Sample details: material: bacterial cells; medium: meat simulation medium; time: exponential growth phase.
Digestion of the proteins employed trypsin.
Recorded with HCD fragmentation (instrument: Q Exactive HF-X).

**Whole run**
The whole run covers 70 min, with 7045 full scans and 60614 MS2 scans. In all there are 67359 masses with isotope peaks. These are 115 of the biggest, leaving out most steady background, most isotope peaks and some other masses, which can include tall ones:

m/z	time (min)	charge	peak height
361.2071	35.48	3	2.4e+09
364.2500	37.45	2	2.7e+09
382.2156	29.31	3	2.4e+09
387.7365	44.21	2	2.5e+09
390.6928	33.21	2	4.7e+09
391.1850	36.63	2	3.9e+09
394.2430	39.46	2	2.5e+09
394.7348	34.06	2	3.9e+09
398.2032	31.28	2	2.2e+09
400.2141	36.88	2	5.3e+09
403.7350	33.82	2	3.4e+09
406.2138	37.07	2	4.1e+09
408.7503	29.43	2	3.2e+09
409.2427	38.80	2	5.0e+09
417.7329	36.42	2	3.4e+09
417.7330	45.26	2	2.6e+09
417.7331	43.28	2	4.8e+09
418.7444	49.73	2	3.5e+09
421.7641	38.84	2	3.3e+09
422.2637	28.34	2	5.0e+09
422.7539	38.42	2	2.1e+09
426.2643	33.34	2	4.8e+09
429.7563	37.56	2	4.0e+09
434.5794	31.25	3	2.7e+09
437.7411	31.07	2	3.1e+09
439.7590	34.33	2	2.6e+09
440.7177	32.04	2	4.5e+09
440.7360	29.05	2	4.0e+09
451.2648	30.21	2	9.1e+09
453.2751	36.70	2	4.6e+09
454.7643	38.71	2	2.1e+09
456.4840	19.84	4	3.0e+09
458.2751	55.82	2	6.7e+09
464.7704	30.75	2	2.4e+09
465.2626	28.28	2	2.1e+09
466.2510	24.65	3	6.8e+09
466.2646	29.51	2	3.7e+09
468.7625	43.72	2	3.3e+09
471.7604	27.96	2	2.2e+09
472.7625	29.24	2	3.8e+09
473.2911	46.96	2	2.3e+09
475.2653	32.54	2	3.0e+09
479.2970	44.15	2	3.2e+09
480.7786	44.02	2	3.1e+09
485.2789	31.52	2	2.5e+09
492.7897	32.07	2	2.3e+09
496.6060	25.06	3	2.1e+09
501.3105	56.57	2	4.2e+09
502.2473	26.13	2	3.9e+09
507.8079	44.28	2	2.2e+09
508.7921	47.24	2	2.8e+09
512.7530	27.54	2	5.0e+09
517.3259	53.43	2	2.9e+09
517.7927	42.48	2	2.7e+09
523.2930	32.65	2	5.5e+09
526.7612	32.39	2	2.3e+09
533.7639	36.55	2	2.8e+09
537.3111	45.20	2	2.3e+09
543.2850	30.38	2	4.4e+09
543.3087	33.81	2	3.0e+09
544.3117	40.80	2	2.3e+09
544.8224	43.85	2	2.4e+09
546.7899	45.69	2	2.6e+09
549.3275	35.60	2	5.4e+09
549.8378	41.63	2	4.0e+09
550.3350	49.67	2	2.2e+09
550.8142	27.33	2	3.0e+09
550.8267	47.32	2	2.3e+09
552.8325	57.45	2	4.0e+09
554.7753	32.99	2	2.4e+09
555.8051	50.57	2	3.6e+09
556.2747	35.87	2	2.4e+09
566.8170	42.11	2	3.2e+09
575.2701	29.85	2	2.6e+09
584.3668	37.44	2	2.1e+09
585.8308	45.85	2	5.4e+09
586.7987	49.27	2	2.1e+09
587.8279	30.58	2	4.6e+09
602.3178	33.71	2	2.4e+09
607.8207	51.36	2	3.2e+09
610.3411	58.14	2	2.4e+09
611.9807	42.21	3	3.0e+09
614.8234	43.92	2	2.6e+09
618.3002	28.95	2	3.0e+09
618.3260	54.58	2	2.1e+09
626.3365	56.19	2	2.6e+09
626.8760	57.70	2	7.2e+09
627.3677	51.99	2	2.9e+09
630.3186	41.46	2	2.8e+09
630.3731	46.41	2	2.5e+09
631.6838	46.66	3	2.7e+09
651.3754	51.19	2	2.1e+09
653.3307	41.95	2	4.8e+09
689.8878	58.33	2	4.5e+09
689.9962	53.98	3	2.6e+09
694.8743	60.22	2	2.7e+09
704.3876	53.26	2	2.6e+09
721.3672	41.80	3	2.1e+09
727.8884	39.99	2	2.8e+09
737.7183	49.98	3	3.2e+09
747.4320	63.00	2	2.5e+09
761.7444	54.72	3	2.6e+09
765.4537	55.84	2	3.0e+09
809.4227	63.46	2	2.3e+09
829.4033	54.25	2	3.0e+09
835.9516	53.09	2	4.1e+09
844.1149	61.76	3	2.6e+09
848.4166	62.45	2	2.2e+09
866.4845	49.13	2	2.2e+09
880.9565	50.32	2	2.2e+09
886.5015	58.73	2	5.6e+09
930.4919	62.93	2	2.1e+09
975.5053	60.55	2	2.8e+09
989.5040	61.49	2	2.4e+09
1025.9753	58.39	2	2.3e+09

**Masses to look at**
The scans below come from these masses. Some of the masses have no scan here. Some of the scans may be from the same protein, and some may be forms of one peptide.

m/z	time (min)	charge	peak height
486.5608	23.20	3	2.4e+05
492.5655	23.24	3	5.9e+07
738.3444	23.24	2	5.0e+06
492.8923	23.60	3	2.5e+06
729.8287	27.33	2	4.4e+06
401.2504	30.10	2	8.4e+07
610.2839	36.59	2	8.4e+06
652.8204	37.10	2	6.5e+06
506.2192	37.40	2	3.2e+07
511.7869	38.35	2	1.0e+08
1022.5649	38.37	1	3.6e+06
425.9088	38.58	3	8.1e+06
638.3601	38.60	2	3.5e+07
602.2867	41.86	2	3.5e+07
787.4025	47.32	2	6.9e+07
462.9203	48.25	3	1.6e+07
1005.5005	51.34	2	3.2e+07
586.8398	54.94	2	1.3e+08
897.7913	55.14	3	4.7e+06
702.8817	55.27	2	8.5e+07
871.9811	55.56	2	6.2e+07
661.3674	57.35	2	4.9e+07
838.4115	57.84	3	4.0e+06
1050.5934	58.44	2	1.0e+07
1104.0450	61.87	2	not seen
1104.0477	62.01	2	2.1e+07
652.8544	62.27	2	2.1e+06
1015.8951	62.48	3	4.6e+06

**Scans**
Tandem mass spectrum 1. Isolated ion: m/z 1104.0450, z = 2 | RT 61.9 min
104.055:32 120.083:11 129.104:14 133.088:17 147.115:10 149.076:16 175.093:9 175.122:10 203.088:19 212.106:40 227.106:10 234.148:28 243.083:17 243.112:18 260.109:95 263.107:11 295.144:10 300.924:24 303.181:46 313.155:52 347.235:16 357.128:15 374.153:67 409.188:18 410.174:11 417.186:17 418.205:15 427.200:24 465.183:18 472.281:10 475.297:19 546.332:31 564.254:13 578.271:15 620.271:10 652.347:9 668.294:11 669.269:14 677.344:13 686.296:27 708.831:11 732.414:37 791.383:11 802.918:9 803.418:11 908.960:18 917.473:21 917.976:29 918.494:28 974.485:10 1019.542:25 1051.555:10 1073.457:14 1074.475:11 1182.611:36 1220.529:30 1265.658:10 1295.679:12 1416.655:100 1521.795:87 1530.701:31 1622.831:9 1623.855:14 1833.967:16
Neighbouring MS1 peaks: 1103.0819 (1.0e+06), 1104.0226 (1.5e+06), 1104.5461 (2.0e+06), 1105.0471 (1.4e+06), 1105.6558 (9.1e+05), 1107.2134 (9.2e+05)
Proposed peptide: MQNPNTPEIYTWWAQISK
Confidence: 0.99
Alternative assignments: none close
Source protein: Exodeoxyribonuclease III (xth, A0A9Q3SX32)
Peaks accounted for: 260.109 (b2+), 1521.795 (y12+), 374.153 (b3+), 313.155 (int PNT), 212.106 (int NP), 732.414 (y6+), 1182.611 (y9+), 104.055 (imm(M)), 546.332 (y5+), 917.976 (y15++ 13C), 918.494 (y7+), 234.148 (y2+), 686.296 (b6+), 1019.542 (y8+), 427.200 (int NPNT), 917.473 (y15++), 475.297 (y4+), 908.960 (y15-NH3++), 243.112 (int QN), 243.083 (b2-NH3+), 347.235 (y3+), 357.128 (b3-NH3+), 129.104 (y1-H2O+), 669.269 (b6-NH3+), 1295.679 (y10+), 668.294 (b6-H2O+), 803.418 (y13-NH3++), 295.144 (int PNT-H2O), 147.115 (y1+), 227.106 (int PE), 974.485 (y16++), 1622.831 (y13+), 802.918 (y13-H2O++)

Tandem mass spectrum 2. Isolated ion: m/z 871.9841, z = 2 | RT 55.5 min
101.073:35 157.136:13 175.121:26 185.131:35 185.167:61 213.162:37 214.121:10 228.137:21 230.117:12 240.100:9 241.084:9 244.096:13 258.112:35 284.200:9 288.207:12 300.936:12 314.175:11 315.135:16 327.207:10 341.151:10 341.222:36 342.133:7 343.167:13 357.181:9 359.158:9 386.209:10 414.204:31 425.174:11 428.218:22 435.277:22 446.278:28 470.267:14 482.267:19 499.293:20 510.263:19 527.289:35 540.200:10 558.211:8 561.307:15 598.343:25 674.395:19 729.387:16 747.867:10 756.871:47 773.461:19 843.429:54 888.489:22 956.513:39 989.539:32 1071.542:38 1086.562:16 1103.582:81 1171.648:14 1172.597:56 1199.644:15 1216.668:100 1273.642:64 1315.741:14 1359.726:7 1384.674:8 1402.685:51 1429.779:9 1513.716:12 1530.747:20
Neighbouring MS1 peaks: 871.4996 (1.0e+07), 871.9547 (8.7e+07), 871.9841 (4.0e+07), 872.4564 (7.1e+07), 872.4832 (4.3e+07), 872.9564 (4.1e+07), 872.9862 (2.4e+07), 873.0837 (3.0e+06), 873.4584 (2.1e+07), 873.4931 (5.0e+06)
Proposed peptide: IAENVLNTDVLDTGLR
Confidence: 0.90
Alternative assignments: none close
Source protein: Exodeoxyribonuclease III (xth, A0A9Q3SX32)
Peaks accounted for: 1216.668 (y11+), 1103.582 (y10+), 185.131 (b2+), 527.289 (b5+), 989.539 (y9+), 414.204 (int AENV), 446.278 (y4+), 175.121 (y1+), 428.218 (b4+), 888.489 (y8+), 499.293 (a5+), 773.461 (y7+), 674.395 (y6+), 510.263 (b5-NH3+), 315.135 (int AEN), 1086.562 (y10-NH3+), 1199.644 (y11-NH3+), 561.307 (y5+), 1315.741 (y12+), 157.136 (a2+), 343.167 (int ENV), 288.207 (y2+), 314.175 (b3+), 327.207 (int NVL), 1429.779 (y13+)
Further peaks fit a co-eluting peptide: IVQETTDINMYFIR, 2+, precursor 871.95. Ions: 213.162 (b2+), 341.222 (b3+), 435.277 (y3+), 470.267 (b4+), 598.343 (y4+), 729.387 (y5+), 843.429 (y6+), 956.513 (y7+), 1071.542 (y8+), 1172.597 (y9+), 1273.642 (y10+), 1402.685 (y11+), 1530.747 (y12+)

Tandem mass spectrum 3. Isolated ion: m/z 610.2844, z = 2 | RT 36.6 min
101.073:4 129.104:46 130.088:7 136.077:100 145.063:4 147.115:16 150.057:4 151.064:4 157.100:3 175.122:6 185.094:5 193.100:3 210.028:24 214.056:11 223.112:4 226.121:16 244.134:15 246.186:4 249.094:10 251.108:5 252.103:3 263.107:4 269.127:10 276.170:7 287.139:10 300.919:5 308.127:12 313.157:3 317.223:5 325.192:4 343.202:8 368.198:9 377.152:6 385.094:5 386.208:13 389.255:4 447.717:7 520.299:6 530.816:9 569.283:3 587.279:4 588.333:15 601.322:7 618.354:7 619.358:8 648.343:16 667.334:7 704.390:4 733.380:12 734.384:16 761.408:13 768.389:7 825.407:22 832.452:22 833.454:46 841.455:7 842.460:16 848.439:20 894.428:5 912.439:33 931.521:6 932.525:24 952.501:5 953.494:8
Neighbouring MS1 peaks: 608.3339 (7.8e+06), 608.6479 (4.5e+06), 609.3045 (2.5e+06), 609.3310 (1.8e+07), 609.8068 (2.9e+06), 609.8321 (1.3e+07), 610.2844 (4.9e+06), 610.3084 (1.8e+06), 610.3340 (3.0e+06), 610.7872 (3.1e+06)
Proposed peptide: SGYSGTM[Oxidation]MLTR
Confidence: 0.95
Alternative assignments: SGYSGTMM[Oxidation]LTR [0.05]
The doubt is over which residue is modified.
Source protein: Exodeoxyribonuclease III (xth, A0A9Q3SX32)
Peaks accounted for under the best match: 136.077 (imm(Y)), 912.439 (y8+), 825.407 (y7+), 848.439 (y8-CH4SO+), 761.408 (y7-CH4SO+), 308.127 (b3+), 447.717 (y8-H2O++), 768.389 (y6+), 667.334 (y5+), 276.170 (y2+), 520.299 (y4+), 175.122 (y1+), 377.152 (b4-H2O+), 894.428 (y8-H2O+), 389.255 (y3+), 145.063 (b2+), 704.390 (y6-CH4SO+)

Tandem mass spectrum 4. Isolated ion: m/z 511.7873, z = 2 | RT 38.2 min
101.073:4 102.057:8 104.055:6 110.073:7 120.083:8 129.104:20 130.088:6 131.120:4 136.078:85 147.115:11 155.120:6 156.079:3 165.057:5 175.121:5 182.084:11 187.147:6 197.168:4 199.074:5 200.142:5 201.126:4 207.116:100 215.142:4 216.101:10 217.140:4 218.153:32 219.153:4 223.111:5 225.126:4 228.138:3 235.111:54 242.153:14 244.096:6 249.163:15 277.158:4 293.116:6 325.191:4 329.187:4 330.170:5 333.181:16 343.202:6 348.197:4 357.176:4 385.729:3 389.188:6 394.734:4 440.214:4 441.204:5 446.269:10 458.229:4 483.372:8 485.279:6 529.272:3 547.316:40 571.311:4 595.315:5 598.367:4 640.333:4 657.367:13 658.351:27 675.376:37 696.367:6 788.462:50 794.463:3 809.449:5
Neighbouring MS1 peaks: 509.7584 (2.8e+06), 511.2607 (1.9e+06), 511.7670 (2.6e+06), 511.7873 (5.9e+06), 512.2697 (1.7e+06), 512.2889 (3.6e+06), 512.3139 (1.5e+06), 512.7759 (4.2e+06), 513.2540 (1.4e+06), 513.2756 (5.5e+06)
Proposed peptide: AYIQTLDAK
Confidence: 0.99
Alternative assignments: none close
Source protein: Exodeoxyribonuclease III (xth, A0A9Q3SX32)
Peaks accounted for: 207.116 (a2+), 136.078 (imm(Y)), 235.111 (b2+), 788.462 (y7+), 547.316 (y5+), 675.376 (y6+), 218.153 (y2+), 658.351 (y6-NH3+), 129.104 (y1-H2O+), 333.181 (y3+), 249.163 (int YI-CO), 242.153 (int IQ), 657.367 (y6-H2O+), 147.115 (y1+), 446.269 (y4+), 130.088 (y1-NH3+), 343.202 (int IQT), 187.147 (int TL-CO), 330.170 (int TLD), 200.142 (y2-H2O+), 201.126 (y2-NH3+), 277.158 (int YI), 348.197 (b3+), 458.229 (int QTLD), 101.073 (imm(Q)), 394.734 (y7++), 215.142 (int TL), 325.191 (int IQT-H2O), 329.187 (y6-H2O++), 385.729 (y7-H2O++)

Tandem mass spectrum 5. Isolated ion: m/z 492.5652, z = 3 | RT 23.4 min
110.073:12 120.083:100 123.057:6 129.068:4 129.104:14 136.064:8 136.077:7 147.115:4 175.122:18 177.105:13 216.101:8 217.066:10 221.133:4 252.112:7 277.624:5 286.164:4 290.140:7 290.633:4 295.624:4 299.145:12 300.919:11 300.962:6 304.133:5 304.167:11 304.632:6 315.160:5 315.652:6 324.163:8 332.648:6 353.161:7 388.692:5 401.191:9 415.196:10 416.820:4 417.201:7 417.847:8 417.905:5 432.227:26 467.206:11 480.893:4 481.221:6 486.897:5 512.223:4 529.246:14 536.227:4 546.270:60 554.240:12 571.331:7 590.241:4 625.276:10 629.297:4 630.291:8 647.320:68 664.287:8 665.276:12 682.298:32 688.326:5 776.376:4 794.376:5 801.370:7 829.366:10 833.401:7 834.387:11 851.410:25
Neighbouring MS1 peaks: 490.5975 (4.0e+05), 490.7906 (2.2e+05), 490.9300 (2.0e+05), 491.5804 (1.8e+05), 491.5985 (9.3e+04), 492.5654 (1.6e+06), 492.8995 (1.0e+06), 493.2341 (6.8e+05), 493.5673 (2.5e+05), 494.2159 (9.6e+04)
Proposed peptide: TNHNSAGFTNQER
Confidence: 0.99
Alternative assignments: none close
Source protein: Exodeoxyribonuclease III (xth, A0A9Q3SX32)
Peaks accounted for: 120.083 (imm(F)), 647.320 (y5+), 546.270 (y4+), 682.298 (b7+), 432.227 (y3+), 851.410 (y7+), 175.122 (y1+), 529.246 (y4-NH3+), 110.073 (imm(H)), 665.276 (b7-NH3+), 554.240 (b5+), 304.167 (y2+), 467.206 (b4+), 834.387 (y7-NH3+), 829.366 (b8+), 415.196 (y3-NH3+), 625.276 (b6+), 324.163 (y5++), 630.291 (y5-NH3+), 664.287 (b7-H2O+), 216.101 (b2+), 417.201 (y7-H2O++), 353.161 (b3+), 252.112 (int NH), 801.370 (a8+), 833.401 (y7-H2O+), 315.652 (y5-NH3++), 332.648 (b7-H2O++), 304.632 (b6-NH3++), 388.692 (y6-H2O++), 304.133 (b6-H2O++), 277.624 (b5++), 315.160 (y5-H2O++), 776.376 (y6-H2O+), 129.068 (int AG), 536.227 (b5-H2O+)

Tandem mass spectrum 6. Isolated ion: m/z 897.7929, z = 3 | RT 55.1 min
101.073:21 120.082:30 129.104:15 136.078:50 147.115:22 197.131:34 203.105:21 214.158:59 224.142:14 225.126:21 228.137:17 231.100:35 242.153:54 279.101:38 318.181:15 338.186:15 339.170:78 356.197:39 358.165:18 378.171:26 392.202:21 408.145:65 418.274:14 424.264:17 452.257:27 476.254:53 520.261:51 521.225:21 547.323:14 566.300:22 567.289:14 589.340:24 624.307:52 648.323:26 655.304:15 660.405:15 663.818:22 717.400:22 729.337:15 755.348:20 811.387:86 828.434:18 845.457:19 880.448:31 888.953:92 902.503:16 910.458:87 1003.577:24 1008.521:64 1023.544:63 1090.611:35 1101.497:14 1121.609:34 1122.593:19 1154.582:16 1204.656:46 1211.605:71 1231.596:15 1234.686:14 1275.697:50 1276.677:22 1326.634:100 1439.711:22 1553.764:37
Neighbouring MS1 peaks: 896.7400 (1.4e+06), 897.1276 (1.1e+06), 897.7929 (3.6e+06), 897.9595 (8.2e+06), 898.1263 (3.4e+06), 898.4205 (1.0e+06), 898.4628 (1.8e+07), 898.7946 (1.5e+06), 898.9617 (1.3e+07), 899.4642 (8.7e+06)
Proposed peptide: EIHSAGPSTQNFGMLLYQQIGTNGK
Confidence: 0.90
Alternative assignments: none close
Source protein: DUF4811 domain-containing protein (C122C_0279, A0A9Q3SXE7)
Peaks accounted for: 1326.634 (b13+), 1008.521 (y9+), 476.254 (y5+), 520.261 (b5-H2O+), 136.078 (imm(Y)), 1121.609 (y10+), 120.082 (imm(F)), 589.340 (y6+), 147.115 (y1+), 717.400 (y7+), 663.818 (b13++), 225.126 (b2-H2O+), 101.073 (imm(Q)), 845.457 (y8+), 828.434 (y8-NH3+), 338.186 (int IHS), 655.304 (b13-NH3++), 129.104 (y1-H2O+), 318.181 (y3+), 729.337 (b14++), 1234.686 (y11+)
Further peaks fit a co-eluting peptide: QLNLDGMIVYQGANMK, 2+, precursor 897.96. Ions: 242.153 (b2+), 356.197 (b3+), 392.202 (y3+), 648.323 (y6+), 811.387 (y7+), 910.458 (y8+), 1023.544 (y9+), 1154.582 (y10+), 1211.605 (y11+), 1553.764 (y14+)

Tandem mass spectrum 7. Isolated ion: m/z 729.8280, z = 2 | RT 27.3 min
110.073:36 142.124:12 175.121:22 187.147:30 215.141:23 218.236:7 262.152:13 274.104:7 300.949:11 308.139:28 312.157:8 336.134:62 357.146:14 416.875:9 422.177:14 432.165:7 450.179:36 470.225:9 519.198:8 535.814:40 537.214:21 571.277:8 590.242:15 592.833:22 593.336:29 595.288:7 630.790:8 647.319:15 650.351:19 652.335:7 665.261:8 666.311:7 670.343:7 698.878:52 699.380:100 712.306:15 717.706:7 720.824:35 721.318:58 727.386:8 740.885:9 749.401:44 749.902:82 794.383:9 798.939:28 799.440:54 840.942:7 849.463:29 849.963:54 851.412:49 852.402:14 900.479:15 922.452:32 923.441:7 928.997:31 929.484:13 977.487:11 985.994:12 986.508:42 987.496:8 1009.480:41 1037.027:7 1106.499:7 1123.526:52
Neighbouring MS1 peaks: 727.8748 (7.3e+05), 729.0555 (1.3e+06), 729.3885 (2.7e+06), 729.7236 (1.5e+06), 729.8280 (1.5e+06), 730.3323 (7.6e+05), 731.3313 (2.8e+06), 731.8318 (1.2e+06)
Against scan 5, this peptide measures about 17.03 Da lighter. Shared peaks include that scan's y1+, y5+ and y7+. Moved by the same mass: scan 5's b3+ to 336.134, b4+ to 450.179, b5+ to 537.214.
Proposed peptide: TN[Ammonia-loss]HNSAGFTNQER
Confidence: 0.70
Alternative assignments: none close
Source protein: Exodeoxyribonuclease III (xth, A0A9Q3SX32), if the peptide is right
Peaks accounted for: 336.134 (b3+), 721.318 (prec-NH3++), 1123.526 (y10+), 851.412 (y7+), 1009.480 (y9+), 450.179 (b4+), 110.073 (imm(H)), 720.824 (prec-H2O++), 922.452 (y8+), 308.139 (a3+), 175.121 (y1+), 537.214 (b5+), 647.319 (y5+), 590.242 (b6-H2O+), 794.383 (y6+), 519.198 (b5-H2O+), 630.790 (y11++), 1106.499 (y10-NH3+), 432.165 (b4-H2O+)

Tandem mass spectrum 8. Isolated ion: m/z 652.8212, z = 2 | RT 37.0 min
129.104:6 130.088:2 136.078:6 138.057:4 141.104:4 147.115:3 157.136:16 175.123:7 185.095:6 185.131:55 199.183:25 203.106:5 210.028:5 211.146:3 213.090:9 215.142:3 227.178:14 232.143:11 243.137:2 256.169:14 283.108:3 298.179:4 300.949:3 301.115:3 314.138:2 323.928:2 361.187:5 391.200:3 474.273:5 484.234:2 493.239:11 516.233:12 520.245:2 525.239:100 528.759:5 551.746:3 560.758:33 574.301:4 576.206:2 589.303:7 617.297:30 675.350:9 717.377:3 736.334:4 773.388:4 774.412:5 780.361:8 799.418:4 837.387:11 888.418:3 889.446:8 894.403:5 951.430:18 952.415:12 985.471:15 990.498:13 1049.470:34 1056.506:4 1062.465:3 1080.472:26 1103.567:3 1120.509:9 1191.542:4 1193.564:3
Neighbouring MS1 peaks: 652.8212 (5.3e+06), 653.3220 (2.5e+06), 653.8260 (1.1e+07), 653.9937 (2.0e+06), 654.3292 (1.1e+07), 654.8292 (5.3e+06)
Proposed peptide: IAAPDTM[Oxidation]DIEGR
Confidence: 0.99
Alternative assignments: none close
Source protein: Exodeoxyribonuclease III (xth, A0A9Q3SX32)
Peaks accounted for: 525.239 (y9++), 185.131 (b2+), 1049.470 (y9+), 560.758 (y10++), 157.136 (a2+), 985.471 (y9-CH4SO+), 256.169 (b3+), 952.415 (y8+), 516.233 (y9-H2O++), 837.387 (y7+), 232.143 (y2+), 493.239 (y9-CH4SO++), 1120.509 (y10+), 213.090 (int PD), 589.303 (y5+), 175.123 (y1+), 185.095 (int PD-CO), 474.273 (y4+), 361.187 (y3+), 528.759 (y10-CH4SO++), 736.334 (y6+), 773.388 (y7-CH4SO+), 1056.506 (y10-CH4SO+), 1191.542 (y11+), 888.418 (y8-CH4SO+), 215.142 (int IE-CO), 576.206 (int PDTM[Oxidation]D), 314.138 (int PDT), 243.137 (int IE)
Further peaks fit a co-eluting peptide: TTITDVTAEQAR, 2+, precursor 653.35. Ions: 203.106 (b2+), 574.301 (y5+), 675.350 (y6+), 889.446 (y8+), 990.498 (y9+)

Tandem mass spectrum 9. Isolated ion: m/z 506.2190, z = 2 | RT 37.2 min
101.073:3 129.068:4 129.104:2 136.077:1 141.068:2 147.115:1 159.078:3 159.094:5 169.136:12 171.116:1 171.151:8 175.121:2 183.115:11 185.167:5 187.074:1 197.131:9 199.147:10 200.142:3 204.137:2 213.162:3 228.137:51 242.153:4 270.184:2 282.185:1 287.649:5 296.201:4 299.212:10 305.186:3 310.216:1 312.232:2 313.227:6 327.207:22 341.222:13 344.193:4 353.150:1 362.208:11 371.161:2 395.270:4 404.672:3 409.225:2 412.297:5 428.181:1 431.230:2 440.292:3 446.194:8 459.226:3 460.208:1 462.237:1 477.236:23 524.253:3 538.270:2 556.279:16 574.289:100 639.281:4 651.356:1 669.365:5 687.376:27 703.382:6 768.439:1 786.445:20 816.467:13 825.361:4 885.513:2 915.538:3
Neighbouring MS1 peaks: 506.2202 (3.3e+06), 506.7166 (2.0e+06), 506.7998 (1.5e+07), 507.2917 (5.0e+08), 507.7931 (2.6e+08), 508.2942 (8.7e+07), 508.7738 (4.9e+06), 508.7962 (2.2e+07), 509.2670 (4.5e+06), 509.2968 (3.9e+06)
Proposed peptide: GEWDDAYR
Confidence: 0.90
Alternative assignments: none close
Source protein: Exodeoxyribonuclease III (xth, A0A9Q3SX32)
Peaks accounted for: 159.094 (imm(W)), 639.281 (y5+), 825.361 (y6+), 159.078 (a2+), 404.672 (y6-NH3++), 524.253 (y4+), 175.121 (y1+), 409.225 (y3+), 187.074 (b2+), 136.077 (imm(Y))
Further peaks fit a co-eluting peptide: PVIESAIQR, 2+, precursor 506.80. Ions: 197.131 (b2+), 310.216 (b3+), 703.382 (y6+), 816.467 (y7+), 915.538 (y8+)

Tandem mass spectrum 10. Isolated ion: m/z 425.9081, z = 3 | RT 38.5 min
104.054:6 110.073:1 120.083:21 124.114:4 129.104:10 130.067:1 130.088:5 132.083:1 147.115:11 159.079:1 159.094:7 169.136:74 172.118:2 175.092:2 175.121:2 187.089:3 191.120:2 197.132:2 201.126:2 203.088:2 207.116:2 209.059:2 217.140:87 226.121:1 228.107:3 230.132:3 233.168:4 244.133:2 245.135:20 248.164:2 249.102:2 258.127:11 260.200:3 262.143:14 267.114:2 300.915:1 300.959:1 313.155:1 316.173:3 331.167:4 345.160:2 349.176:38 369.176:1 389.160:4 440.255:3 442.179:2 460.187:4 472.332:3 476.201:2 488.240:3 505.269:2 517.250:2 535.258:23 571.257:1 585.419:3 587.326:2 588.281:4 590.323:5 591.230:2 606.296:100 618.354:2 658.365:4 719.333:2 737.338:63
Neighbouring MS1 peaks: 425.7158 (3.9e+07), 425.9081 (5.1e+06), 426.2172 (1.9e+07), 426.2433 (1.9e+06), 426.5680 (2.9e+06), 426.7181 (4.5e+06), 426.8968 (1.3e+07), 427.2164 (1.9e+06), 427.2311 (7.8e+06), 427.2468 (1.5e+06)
Proposed peptide: KPDVFAIQETK
Confidence: 0.90
Alternative assignments: none close
Source protein: Exodeoxyribonuclease III (xth, A0A9Q3SX32)
Peaks accounted for: 120.083 (imm(F)), 147.115 (y1+), 129.104 (y1-H2O+), 130.088 (y1-NH3+), 658.365 (b6+), 440.255 (b4+), 488.240 (y4-NH3+), 587.326 (b5+), 505.269 (y4+), 248.164 (y2+), 244.133 (y4-H2O++), 618.354 (y5+)
Further peaks fit a co-eluting peptide: IMAWSDK, 2+, precursor 425.72. Ions: 245.135 (b2+), 262.143 (y2+), 316.173 (b3+), 349.176 (y3+), 535.258 (y4+), 606.296 (y5+), 737.338 (y6+)

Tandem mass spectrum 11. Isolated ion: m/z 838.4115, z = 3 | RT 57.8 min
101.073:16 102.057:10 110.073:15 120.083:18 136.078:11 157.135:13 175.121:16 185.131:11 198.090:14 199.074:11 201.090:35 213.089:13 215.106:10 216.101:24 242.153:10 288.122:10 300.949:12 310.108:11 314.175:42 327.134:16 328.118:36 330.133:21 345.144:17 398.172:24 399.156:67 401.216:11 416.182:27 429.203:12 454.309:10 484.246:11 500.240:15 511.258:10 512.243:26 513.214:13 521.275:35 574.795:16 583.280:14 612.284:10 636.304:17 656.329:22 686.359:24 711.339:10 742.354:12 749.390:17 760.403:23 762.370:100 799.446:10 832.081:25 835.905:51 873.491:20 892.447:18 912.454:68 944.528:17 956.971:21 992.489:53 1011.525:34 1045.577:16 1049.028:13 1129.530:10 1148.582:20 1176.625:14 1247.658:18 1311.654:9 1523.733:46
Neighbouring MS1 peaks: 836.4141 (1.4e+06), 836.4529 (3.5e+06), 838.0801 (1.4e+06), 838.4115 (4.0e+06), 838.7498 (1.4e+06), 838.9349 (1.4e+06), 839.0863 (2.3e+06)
Proposed peptide: QSEAIAELFPDYHVYLDSSTAR at M+1
Confidence: 0.99
Alternative assignments: none close
Source protein: Exodeoxyribonuclease III (xth, A0A9Q3SX32)
Peaks accounted for: 762.370 (y13++), 912.454 (y8+), 399.156 (b4-NH3+), 992.489 (y17++), 835.905 (y14++), 1523.733 (y13+), 314.175 (int EAI), 328.118 (b3-NH3+), 521.275 (y5+), 201.090 (int EA), 1011.525 (y9+), 416.182 (b4+), 512.243 (b5-NH3+), 832.081 (prec-H2O+++), 398.172 (b4-H2O+), 216.101 (b2+), 656.329 (y11++), 956.971 (y16++), 1148.582 (y10+), 120.083 (imm(F)), 892.447 (y15++), 636.304 (y6+), 749.390 (y7+), 345.144 (b3+), 327.134 (b3-H2O+), 101.073 (a1+), 574.795 (y10++), 175.121 (y1+), 110.073 (imm(H)), 583.280 (b6-NH3+), 198.090 (b2-H2O+), 157.135 (int AI-CO), 213.089 (int PD), 1049.028 (y18++), 513.214 (int PDYH), 742.354 (b13-H2O++), 136.078 (imm(Y)), 185.131 (int AI), 199.074 (b2-NH3+), 102.057 (imm(E)), 511.258 (b5-H2O+), 612.284 (int PDYHV), 288.122 (int SEA), 711.339 (b7-H2O+), 1311.654 (y11+)

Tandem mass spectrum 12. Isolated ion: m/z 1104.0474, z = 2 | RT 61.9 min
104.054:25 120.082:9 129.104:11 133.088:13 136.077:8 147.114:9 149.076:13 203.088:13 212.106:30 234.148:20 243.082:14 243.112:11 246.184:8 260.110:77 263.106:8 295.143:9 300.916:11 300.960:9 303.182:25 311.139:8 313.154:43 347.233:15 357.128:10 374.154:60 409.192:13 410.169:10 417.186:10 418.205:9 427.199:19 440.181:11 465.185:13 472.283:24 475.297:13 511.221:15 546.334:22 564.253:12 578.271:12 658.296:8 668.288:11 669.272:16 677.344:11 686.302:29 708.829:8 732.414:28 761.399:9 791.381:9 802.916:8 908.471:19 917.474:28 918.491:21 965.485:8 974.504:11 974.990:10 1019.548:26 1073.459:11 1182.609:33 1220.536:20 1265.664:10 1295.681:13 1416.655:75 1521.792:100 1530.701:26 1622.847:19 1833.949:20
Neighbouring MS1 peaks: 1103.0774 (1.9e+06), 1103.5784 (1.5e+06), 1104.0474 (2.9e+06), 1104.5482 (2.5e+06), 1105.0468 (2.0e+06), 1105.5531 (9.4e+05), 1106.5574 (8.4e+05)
The same precursor as scan 1 and at about the same time. Recurring here: that scan's y6+, y7+, y8+, y9+, y12+, y13+, y15++ and y16++.
Proposed peptide: MQNPNTPEIYTWWAQISK
Confidence: 0.99
Alternative assignments: none close
Source protein: Exodeoxyribonuclease III (xth, A0A9Q3SX32)
Peaks accounted for: 1521.792 (y12+), 260.110 (b2+), 374.154 (b3+), 313.154 (int PNT), 1182.609 (y9+), 212.106 (int NP), 686.302 (b6+), 917.474 (y15++), 732.414 (y6+), 1019.548 (y8+), 104.054 (imm(M)), 546.334 (y5+), 918.491 (y7+), 234.148 (y2+), 1833.949 (y15+), 1622.847 (y13+), 908.471 (y15-H2O++), 427.199 (int NPNT), 669.272 (b6-NH3+), 347.233 (y3+), 243.082 (b2-NH3+), 475.297 (y4+), 129.104 (y1-H2O+), 668.288 (b6-H2O+), 243.112 (int QN), 974.504 (y16++), 357.128 (b3-NH3+), 295.143 (int PNT-H2O), 761.399 (y12++), 147.114 (y1+), 802.916 (y13-H2O++), 136.077 (imm(Y)), 965.485 (y16-H2O++)

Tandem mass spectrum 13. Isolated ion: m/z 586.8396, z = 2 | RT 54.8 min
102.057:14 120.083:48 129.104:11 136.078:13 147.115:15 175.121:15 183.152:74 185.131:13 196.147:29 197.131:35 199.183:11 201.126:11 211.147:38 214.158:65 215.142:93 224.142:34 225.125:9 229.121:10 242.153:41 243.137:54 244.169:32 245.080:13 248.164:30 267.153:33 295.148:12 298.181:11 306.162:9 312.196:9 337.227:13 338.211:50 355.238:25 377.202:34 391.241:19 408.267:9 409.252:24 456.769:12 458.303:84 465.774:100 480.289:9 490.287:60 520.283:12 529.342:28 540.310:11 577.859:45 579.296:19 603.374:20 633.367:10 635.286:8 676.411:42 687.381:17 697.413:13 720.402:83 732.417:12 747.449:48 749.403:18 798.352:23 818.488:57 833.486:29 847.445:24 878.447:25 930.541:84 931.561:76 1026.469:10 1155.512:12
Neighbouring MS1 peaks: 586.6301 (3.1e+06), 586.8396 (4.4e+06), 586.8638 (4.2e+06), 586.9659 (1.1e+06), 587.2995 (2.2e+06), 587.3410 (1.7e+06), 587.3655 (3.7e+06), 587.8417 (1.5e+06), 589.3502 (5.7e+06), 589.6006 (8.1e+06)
Proposed peptide: IEPLSIEFPK
Confidence: 0.99
Alternative assignments: none close
Source protein: Exodeoxyribonuclease III (xth, A0A9Q3SX32)
Peaks accounted for: 465.774 (y8++), 215.142 (a2+), 930.541 (y8+), 720.402 (y6+), 243.137 (b2+), 120.083 (imm(F)), 244.169 (y2+), 833.486 (y7+), 391.241 (y3+), 687.381 (int PLSIEF), 147.115 (y1+), 102.057 (imm(E)), 456.769 (y8-H2O++), 520.283 (y4+), 129.104 (y1-H2O+), 298.181 (int PLS), 540.310 (b5+), 633.367 (y5+), 312.196 (a3+), 225.125 (b2-H2O+)
Further peaks fit a co-eluting peptide: APAHEEYIDEILAMR, 3+, precursor 586.63. Ions: 175.121 (y1+), 306.162 (y2+), 377.202 (y3+), 490.287 (y4+), 603.374 (y5+), 635.286 (b6+), 732.417 (y6+), 798.352 (b7+), 847.445 (y7+), 1026.469 (b9+), 1155.512 (b10+)

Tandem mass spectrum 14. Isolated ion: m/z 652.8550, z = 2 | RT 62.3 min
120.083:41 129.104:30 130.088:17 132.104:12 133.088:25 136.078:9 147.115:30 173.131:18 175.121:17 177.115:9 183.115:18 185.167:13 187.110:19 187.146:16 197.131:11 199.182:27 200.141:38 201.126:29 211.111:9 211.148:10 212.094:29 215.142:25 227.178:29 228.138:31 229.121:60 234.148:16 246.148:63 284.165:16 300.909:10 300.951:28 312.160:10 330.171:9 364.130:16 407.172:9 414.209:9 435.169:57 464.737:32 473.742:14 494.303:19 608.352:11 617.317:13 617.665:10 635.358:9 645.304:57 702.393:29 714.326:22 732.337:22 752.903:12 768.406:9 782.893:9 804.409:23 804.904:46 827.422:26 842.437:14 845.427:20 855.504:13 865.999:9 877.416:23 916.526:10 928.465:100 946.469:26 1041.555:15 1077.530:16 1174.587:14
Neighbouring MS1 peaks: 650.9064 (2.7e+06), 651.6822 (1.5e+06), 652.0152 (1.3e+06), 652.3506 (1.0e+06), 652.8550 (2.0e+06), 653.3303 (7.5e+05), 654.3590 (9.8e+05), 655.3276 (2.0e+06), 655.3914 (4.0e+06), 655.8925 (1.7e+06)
Proposed peptide: [Gln->pyro-Glu]-QDHAPISLTINL
Confidence: 0.99
Alternative assignments: none close
Source protein: Exodeoxyribonuclease III (xth, A0A9Q3SX32)
Peaks accounted for: 928.465 (b9-H2O+), 246.148 (y2+), 229.121 (y2-NH3+), 435.169 (b4+), 645.304 (b6+), 464.737 (b9-H2O++), 228.138 (y2-H2O+), 827.422 (b8-H2O+), 946.469 (b9+), 714.326 (b7-H2O+), 732.337 (b7+), 845.427 (b8+), 364.130 (b3+), 1041.555 (b10-H2O+), 473.742 (b9++), 617.317 (a6+), 132.104 (y1+), 407.172 (a4+), 414.209 (b8-H2O++)

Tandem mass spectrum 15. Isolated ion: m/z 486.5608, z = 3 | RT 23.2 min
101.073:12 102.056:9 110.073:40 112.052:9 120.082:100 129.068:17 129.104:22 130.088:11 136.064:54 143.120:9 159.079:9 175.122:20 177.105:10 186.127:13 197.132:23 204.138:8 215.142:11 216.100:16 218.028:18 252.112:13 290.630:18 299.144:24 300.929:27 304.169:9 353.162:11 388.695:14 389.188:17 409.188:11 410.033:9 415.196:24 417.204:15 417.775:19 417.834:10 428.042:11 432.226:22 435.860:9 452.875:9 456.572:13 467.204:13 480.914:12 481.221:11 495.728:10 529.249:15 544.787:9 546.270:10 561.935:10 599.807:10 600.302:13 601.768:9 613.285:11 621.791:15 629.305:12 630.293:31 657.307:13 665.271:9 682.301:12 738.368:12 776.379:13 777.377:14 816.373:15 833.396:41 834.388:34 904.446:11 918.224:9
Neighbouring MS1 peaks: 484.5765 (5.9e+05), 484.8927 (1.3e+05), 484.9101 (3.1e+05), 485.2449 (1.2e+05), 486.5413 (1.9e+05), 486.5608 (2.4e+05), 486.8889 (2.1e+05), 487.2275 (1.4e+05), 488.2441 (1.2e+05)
Compared with scan 5, this peptide measures about 18.01 Da lighter. Shared peaks include that scan's b2+, b3+, b4+, b7+, y1+, y2+, y3+ and y4+. Shifted by that mass: scan 5's y5+ to 629.305, y7+ to 833.396.
Proposed peptide: TNHNSAGFT[Dehydrated]NQER
Confidence: 0.85
Alternative assignments: none close
Source protein: Exodeoxyribonuclease III (xth, A0A9Q3SX32)
Peaks accounted for: 120.082 (imm(F)), 833.396 (y7+), 110.073 (imm(H)), 415.196 (y3-NH3+), 432.226 (y3+), 175.122 (y1+), 216.100 (b2+), 816.373 (y7-NH3+), 417.204 (y7++), 621.791 (y11++), 529.249 (y4-NH3+), 388.695 (y6++), 776.379 (y6+), 467.204 (b4+), 629.305 (y5+), 682.301 (b7+), 101.073 (imm(Q)), 353.162 (b3+), 904.446 (y8+), 613.285 (y11-NH3++), 546.270 (y4+), 665.271 (b7-NH3+), 102.056 (imm(E)), 304.169 (y2+), 452.875 (y12+++)

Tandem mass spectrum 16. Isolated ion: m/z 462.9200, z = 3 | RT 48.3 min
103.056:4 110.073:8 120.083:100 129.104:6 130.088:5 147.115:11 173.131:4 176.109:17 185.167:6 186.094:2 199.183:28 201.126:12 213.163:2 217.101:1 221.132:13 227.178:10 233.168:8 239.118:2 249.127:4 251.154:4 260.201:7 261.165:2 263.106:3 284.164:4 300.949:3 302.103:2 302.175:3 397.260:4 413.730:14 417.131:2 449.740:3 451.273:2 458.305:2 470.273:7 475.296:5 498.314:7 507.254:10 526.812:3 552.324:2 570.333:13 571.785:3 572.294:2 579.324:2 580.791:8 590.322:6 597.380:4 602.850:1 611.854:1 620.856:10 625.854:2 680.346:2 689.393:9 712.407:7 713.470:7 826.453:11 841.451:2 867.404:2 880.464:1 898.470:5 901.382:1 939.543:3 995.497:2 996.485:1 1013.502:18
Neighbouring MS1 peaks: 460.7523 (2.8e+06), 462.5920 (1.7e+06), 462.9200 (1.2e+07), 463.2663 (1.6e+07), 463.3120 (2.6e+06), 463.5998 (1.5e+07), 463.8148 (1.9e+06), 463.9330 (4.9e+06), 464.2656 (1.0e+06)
Proposed peptide: LLFGIAD[Dehydrated]NDGEIK
Confidence: 0.55
Alternative assignments: LLFGIADND[Dehydrated]GEIK [0.15]; LLFGIADNDGE[Dehydrated]IK [0.05]
The doubt is over which residue is modified.
Source protein: DUF4811 domain-containing protein (C122C_0279, A0A9Q3SXE7), if the peptide is right
Peaks accounted for under the best match: 120.083 (imm(F)), 199.183 (a2+), 1013.502 (y10+), 826.453 (b8+), 147.115 (y1+), 507.254 (y10++), 227.178 (b2+), 233.168 (int LF-CO), 580.791 (y11++), 712.407 (b7+), 260.201 (y2+), 129.104 (y1-H2O+), 130.088 (y1-NH3+), 597.380 (b6-H2O+), 571.785 (y11-H2O++), 302.103 (int DGE), 995.497 (y10-H2O+), 261.165 (int LF), 996.485 (y10-NH3+)

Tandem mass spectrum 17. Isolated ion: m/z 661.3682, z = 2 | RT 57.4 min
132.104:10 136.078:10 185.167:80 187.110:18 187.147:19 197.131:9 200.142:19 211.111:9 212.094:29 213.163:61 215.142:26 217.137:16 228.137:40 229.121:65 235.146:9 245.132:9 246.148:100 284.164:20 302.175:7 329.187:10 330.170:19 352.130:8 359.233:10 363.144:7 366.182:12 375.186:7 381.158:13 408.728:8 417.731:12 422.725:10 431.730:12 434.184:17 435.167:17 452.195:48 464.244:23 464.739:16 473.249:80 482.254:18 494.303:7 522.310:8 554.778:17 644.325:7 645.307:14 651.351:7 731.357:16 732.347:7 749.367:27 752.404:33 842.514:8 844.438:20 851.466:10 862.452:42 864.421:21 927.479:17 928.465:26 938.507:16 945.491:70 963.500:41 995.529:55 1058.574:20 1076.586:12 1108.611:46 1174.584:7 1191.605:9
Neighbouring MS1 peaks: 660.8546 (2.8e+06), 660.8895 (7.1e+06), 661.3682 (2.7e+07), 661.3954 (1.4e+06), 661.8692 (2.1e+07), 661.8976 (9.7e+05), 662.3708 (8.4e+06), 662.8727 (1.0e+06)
Compared with scan 14, the neutral mass is about 17.03 Da heavier. Shared peaks include scan 14's y1+ and y2+. Shifted by that mass: scan 14's b3+ to 381.158, b4+ to 452.195, b7+ to 749.367, b8+ to 862.452, b9+ to 963.500.
Proposed peptide: QDHAPISLTINL
Confidence: 0.99
Alternative assignments: none close
Source protein: Exodeoxyribonuclease III (xth, A0A9Q3SX32)
Peaks accounted for: 246.148 (y2+), 473.249 (b9-H2O++), 945.491 (b9-H2O+), 229.121 (y2-NH3+), 452.195 (b4+), 862.452 (b8+), 963.500 (b9+), 228.137 (y2-H2O+), 749.367 (b7+), 215.142 (int LT), 1058.574 (b10-H2O+), 844.438 (b8-H2O+), 284.164 (int SLT-H2O), 187.147 (int LT-CO), 482.254 (b9++), 434.184 (b4-H2O+), 435.167 (b4-NH3+), 731.357 (b7-H2O+), 645.307 (b6-NH3+), 381.158 (b3+), 366.182 (b7-H2O++), 431.730 (b8++), 1076.586 (b10+), 359.233 (y3+), 422.725 (b8-H2O++), 329.187 (int TIN), 132.104 (y1+), 197.131 (int LT-H2O), 302.175 (int SLT), 644.325 (b6-H2O+), 732.347 (b7-NH3+), 363.144 (b3-H2O+), 375.186 (b7++)
Further peaks fit a co-eluting peptide: LVIGSVTEFVTR, 2+, precursor 660.89. Ions: 213.163 (b2+), 522.310 (y4+), 651.351 (y5+), 752.404 (y6+), 938.507 (y8+), 995.529 (y9+), 1108.611 (y10+)

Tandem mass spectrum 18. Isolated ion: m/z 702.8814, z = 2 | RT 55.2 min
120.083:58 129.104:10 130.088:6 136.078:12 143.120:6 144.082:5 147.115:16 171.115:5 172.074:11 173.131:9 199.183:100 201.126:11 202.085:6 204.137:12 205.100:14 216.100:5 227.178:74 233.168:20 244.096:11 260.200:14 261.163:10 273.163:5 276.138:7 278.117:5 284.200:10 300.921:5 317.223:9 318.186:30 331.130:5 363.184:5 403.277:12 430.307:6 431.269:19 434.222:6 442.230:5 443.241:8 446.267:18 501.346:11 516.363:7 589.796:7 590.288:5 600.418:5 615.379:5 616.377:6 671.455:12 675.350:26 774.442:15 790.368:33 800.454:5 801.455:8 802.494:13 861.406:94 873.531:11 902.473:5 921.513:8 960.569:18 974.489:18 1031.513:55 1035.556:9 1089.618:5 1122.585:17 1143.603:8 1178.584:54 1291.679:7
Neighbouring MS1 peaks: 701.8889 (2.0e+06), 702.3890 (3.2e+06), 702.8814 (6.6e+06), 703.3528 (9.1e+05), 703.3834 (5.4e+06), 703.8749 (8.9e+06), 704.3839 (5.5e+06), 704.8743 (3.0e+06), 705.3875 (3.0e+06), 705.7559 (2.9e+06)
Proposed peptide: LLFGIADNDGEIK
Confidence: 0.99
Alternative assignments: none close
Source protein: DUF4811 domain-containing protein (C122C_0279, A0A9Q3SXE7)
Peaks accounted for: 199.183 (a2+), 861.406 (y8+), 227.178 (b2+), 120.083 (imm(F)), 1031.513 (y10+), 1178.584 (y11+), 790.368 (y7+), 318.186 (int LFG), 233.168 (int LF-CO), 431.269 (b4+), 446.267 (y4+), 974.489 (y9+), 147.115 (y1+), 205.100 (int FG), 260.200 (y2+), 403.277 (a4+), 261.163 (int LF), 129.104 (y1-H2O+), 1291.679 (y12+), 589.796 (y11++), 143.120 (int GI-CO), 130.088 (y1-NH3+), 171.115 (int GI)
Further peaks fit a co-eluting peptide: GNISNFVQLAGMR, 2+, precursor 703.88. Ions: 172.074 (b2+), 363.184 (y3+), 434.222 (y4+), 774.442 (y7+), 921.513 (y8+), 1035.556 (y9+), 1122.585 (y10+)

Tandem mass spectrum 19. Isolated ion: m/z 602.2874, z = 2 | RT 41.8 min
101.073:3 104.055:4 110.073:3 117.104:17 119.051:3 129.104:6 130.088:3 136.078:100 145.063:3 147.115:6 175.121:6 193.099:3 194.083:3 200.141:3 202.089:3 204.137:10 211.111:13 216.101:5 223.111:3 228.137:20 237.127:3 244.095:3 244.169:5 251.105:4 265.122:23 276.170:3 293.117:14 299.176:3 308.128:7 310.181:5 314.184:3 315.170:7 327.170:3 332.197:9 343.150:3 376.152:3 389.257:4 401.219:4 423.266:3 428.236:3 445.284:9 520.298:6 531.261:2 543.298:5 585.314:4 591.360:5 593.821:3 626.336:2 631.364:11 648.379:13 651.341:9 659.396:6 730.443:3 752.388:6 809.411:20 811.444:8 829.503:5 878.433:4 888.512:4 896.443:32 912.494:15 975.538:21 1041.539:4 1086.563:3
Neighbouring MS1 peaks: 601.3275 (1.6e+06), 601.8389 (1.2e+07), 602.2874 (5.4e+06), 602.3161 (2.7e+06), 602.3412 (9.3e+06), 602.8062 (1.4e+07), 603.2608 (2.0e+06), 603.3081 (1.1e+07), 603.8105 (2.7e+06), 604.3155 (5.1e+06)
Compared with scan 3, the neutral mass is about 15.99 Da lighter. Recurring here: that scan's b2+, b3+, y1+, y2+, y3+ and y4+. Moved by the same mass: that scan's y5+ to 651.341, y6+ to 752.388, y7+ to 809.411, y8+ to 896.443.
Proposed peptide: SGYSGTMMLTR
Confidence: 0.99
Alternative assignments: none close
Source protein: Exodeoxyribonuclease III (xth, A0A9Q3SX32)
Peaks accounted for: 136.078 (imm(Y)), 896.443 (y8+), 809.411 (y7+), 651.341 (y5+), 308.128 (b3+), 175.121 (y1+), 520.298 (y4+), 752.388 (y6+), 878.433 (y8-H2O+), 104.055 (imm(M)), 389.257 (y3+), 276.170 (y2+), 145.063 (b2+)
Further peaks fit a co-eluting peptide: VQSGTVWLQGK, 2+, precursor 601.84. Ions: 147.115 (y1+), 204.137 (y2+), 228.137 (b2+), 315.170 (b3+), 332.197 (y3+), 445.284 (y4+), 631.364 (y5+), 975.538 (y9+)

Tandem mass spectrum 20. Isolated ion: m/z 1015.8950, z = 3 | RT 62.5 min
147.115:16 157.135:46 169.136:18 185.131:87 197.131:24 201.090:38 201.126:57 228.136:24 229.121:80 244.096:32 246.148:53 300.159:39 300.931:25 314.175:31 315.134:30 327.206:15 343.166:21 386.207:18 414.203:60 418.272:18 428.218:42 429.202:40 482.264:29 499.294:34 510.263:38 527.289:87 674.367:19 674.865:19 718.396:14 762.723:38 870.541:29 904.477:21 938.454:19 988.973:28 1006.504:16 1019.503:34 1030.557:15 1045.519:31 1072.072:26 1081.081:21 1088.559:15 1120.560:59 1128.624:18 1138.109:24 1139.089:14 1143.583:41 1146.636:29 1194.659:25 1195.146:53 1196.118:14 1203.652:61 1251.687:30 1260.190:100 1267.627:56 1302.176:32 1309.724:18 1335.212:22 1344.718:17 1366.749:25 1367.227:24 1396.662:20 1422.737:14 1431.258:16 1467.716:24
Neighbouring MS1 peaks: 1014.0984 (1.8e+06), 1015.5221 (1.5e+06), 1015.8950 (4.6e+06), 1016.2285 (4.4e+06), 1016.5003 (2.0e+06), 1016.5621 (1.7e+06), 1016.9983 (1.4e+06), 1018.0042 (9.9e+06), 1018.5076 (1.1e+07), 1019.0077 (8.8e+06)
Against scan 2, the neutral mass is about 1302.71 Da heavier. The peaks in common include scan 2's b2+, b3+, b4+ and b5+.
Proposed peptide: IAENVLNTDVLDTGLRQDHAPISLTINL
Confidence: 0.90
Alternative assignments: none close
Source protein: Exodeoxyribonuclease III (xth, A0A9Q3SX32)
Peaks accounted for: 1260.190 (y23++), 527.289 (b5+), 185.131 (b2+), 229.121 (y2-NH3+), 1203.652 (y22++), 414.203 (int AENV), 201.126 (int IS), 1195.146 (y22-NH3++), 246.148 (y2+), 157.135 (a2+), 428.218 (b4+), 201.090 (int AE), 510.263 (b5-NH3+), 499.294 (a5+), 244.096 (int EN), 314.175 (b3+), 1251.687 (y23-NH3++), 315.134 (int AEN), 870.541 (y8+), 1146.636 (y21++), 1366.749 (y25++), 228.136 (y2-H2O+), 1138.109 (y21-NH3++), 1335.212 (b25-H2O++), 343.166 (int ENV), 1309.724 (y24++), 1431.258 (y26++), 327.206 (int NVL), 1088.559 (b20++)

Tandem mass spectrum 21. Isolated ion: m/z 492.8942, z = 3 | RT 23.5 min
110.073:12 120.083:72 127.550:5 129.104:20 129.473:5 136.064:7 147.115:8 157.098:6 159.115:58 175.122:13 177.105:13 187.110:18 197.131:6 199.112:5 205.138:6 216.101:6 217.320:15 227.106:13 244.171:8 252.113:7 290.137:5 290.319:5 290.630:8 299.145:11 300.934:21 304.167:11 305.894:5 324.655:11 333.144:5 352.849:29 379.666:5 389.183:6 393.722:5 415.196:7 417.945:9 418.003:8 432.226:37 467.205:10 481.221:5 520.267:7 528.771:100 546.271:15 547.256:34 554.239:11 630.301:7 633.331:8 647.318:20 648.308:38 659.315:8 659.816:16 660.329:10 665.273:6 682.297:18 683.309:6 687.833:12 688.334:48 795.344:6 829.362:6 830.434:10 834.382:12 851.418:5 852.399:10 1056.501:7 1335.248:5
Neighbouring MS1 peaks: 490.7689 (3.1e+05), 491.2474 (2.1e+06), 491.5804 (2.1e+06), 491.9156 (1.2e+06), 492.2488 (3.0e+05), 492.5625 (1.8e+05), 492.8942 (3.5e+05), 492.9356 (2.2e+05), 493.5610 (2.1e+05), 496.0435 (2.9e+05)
Against scan 5, this peptide measures about 0.99 Da heavier. Recurring here: scan 5's b2+, b4+, b5+, b7+, b8+, y1+, y2+ and y3+. Moved by the same mass, divided by the ion's charge: that scan's y4+ to 547.256, y5+ to 648.308, y5++ to 324.655, y7+ to 852.399.
Proposed peptide: TNHNSAGFTN[Deamidated]QER
Confidence: 0.95
Alternative assignments: none close
Source protein: Exodeoxyribonuclease III (xth, A0A9Q3SX32)
Peaks accounted for: 120.083 (imm(F)), 648.308 (y5+), 432.226 (y3+), 547.256 (y4+), 682.297 (b7+), 175.122 (y1+), 110.073 (imm(H)), 834.382 (y7-H2O+), 554.239 (b5+), 324.655 (y5++), 304.167 (y2+), 467.205 (b4+), 852.399 (y7+), 630.301 (y5-H2O+), 415.196 (y3-NH3+), 216.101 (b2+), 665.273 (b7-NH3+), 829.362 (b8+), 389.183 (y6-H2O++), 333.144 (b7-NH3++)

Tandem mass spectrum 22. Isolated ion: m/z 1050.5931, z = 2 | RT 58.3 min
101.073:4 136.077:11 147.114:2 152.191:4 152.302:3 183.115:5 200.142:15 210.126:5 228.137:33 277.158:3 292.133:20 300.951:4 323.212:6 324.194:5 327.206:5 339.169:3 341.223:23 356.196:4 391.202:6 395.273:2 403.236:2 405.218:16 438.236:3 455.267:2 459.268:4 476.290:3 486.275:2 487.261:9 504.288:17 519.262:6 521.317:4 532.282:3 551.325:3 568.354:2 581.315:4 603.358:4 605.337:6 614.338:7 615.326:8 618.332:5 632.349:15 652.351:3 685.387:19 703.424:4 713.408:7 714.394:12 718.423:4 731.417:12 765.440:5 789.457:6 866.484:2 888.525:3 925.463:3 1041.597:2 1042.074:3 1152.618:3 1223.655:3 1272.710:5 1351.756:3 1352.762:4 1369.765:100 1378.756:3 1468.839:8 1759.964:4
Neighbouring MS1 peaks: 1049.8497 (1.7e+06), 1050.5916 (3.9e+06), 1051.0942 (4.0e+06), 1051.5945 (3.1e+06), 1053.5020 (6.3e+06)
Proposed peptide: QVIYQVPPTWVALTTGQAK
Confidence: 0.99
Alternative assignments: none close
Source protein: DUF4811 domain-containing protein (C122C_0279, A0A9Q3SXE7)
Peaks accounted for: 1369.765 (y13+), 228.137 (b2+), 341.223 (b3+), 292.133 (int YQ), 685.387 (y13++), 504.288 (b4+), 405.218 (int IYQ), 200.142 (a2+), 632.349 (b5+), 731.417 (b6+), 714.394 (b6-NH3+), 136.077 (imm(Y)), 487.261 (b4-NH3+), 1468.839 (y14+), 615.326 (b5-NH3+), 713.408 (b6-H2O+), 614.338 (b5-H2O+), 323.212 (b3-H2O+), 789.457 (y8+), 391.202 (int YQV), 605.337 (y6+), 1272.710 (y12+), 324.194 (b3-NH3+), 210.126 (b2-H2O+), 101.073 (a1+), 703.424 (a6+), 1352.762 (y13-H2O+ 13C), 581.315 (int PPTWV), 718.423 (y7+), 1759.964 (y16+), 277.158 (int IY), 652.351 (int PPTWVA), 1351.756 (y13-H2O+), 888.525 (y9+), 1042.074 (prec-NH3++), 476.290 (a4+), 147.114 (y1+), 486.275 (b4-H2O+), 403.236 (y4+), 1041.597 (prec-H2O++)

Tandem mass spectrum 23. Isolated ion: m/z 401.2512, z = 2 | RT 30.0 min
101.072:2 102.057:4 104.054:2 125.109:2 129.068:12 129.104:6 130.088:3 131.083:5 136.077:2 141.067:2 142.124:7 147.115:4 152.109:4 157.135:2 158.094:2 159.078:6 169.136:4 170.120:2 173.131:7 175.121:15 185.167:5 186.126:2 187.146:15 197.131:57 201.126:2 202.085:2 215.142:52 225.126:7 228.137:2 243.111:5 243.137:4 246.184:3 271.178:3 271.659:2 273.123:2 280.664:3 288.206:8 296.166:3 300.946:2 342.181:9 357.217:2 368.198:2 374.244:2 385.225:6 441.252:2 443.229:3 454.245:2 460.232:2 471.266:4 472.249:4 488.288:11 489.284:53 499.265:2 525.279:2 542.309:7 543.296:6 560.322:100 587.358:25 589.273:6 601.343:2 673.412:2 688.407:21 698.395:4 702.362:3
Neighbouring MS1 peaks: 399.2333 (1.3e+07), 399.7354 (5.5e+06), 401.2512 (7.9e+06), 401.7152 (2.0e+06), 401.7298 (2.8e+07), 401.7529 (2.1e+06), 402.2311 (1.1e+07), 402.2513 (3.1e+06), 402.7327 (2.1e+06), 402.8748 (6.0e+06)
Proposed peptide: LTVNQVK
Confidence: 0.99
Alternative assignments: none close
Source protein: DUF4811 domain-containing protein (C122C_0279, A0A9Q3SXE7)
Peaks accounted for: 197.131 (b2-H2O+), 215.142 (b2+), 587.358 (y5+), 688.407 (y6+), 187.146 (a2+), 488.288 (y4+), 342.181 (int VNQ), 129.104 (y1-H2O+), 471.266 (y4-NH3+), 147.115 (y1+), 246.184 (y2+), 130.088 (y1-NH3+), 443.229 (int TVNQ), 101.072 (imm(Q)), 374.244 (y3+), 441.252 (int VNQV), 357.217 (y3-NH3+)

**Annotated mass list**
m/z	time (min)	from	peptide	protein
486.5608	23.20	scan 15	TNHNSAGFT[Dehydrated]NQER	xth
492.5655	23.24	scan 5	TNHNSAGFTNQER	xth
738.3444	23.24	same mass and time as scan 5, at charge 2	TNHNSAGFTNQER	xth
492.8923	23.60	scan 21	TNHNSAGFTN[Deamidated]QER	xth
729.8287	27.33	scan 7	TN[Ammonia-loss]HNSAGFTNQER (uncertain)	xth, if the peptide is right
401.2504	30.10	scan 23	LTVNQVK	DUF4811 domain-containing protein (A0A9Q3SXE7)
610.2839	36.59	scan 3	SGYSGTM[Oxidation]MLTR (site uncertain)	xth
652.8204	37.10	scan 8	IAAPDTM[Oxidation]DIEGR	xth
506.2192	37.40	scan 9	GEWDDAYR	xth
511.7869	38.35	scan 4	AYIQTLDAK	xth
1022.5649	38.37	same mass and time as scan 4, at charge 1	AYIQTLDAK	xth
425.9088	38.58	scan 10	KPDVFAIQETK	xth
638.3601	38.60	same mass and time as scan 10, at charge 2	KPDVFAIQETK	xth
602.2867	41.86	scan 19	SGYSGTMMLTR	xth
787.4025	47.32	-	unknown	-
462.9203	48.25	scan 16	LLFGIAD[Dehydrated]NDGEIK (uncertain)	DUF4811 domain-containing protein (A0A9Q3SXE7), if the peptide is right
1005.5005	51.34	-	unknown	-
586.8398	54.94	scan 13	IEPLSIEFPK	xth
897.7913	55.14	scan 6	EIHSAGPSTQNFGMLLYQQIGTNGK	DUF4811 domain-containing protein (A0A9Q3SXE7)
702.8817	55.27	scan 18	LLFGIADNDGEIK	DUF4811 domain-containing protein (A0A9Q3SXE7)
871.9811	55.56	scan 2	IAENVLNTDVLDTGLR	xth
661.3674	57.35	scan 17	QDHAPISLTINL	xth
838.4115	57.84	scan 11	QSEAIAELFPDYHVYLDSSTAR at M+1	xth
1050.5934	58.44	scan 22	QVIYQVPPTWVALTTGQAK	DUF4811 domain-containing protein (A0A9Q3SXE7)
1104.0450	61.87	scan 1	MQNPNTPEIYTWWAQISK	xth
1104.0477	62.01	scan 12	MQNPNTPEIYTWWAQISK	xth
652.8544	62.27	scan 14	[Gln->pyro-Glu]-QDHAPISLTINL	xth
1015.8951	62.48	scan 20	IAENVLNTDVLDTGLRQDHAPISLTINL	xth

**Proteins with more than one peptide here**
- Scans 1, 2, 3, 4, 5, 8, 9, 10, 11, 12, 13, 14, 15, 17, 19, 20 and 21: 12 peptides of Exodeoxyribonuclease III (xth, A0A9Q3SX32). These scans cover residues 36-46, 56-110, 140-156, 179-191, 208-225 and 245-272 of its 272 residues. Scan 7 may belong here too.
- Scans 6, 18, 22 and 23: 4 peptides of DUF4811 domain-containing protein (C122C_0279, A0A9Q3SXE7). These scans cover residues 64-88, 142-154, 157-175 and 213-219 of its 225 residues. Scan 16 may belong here too.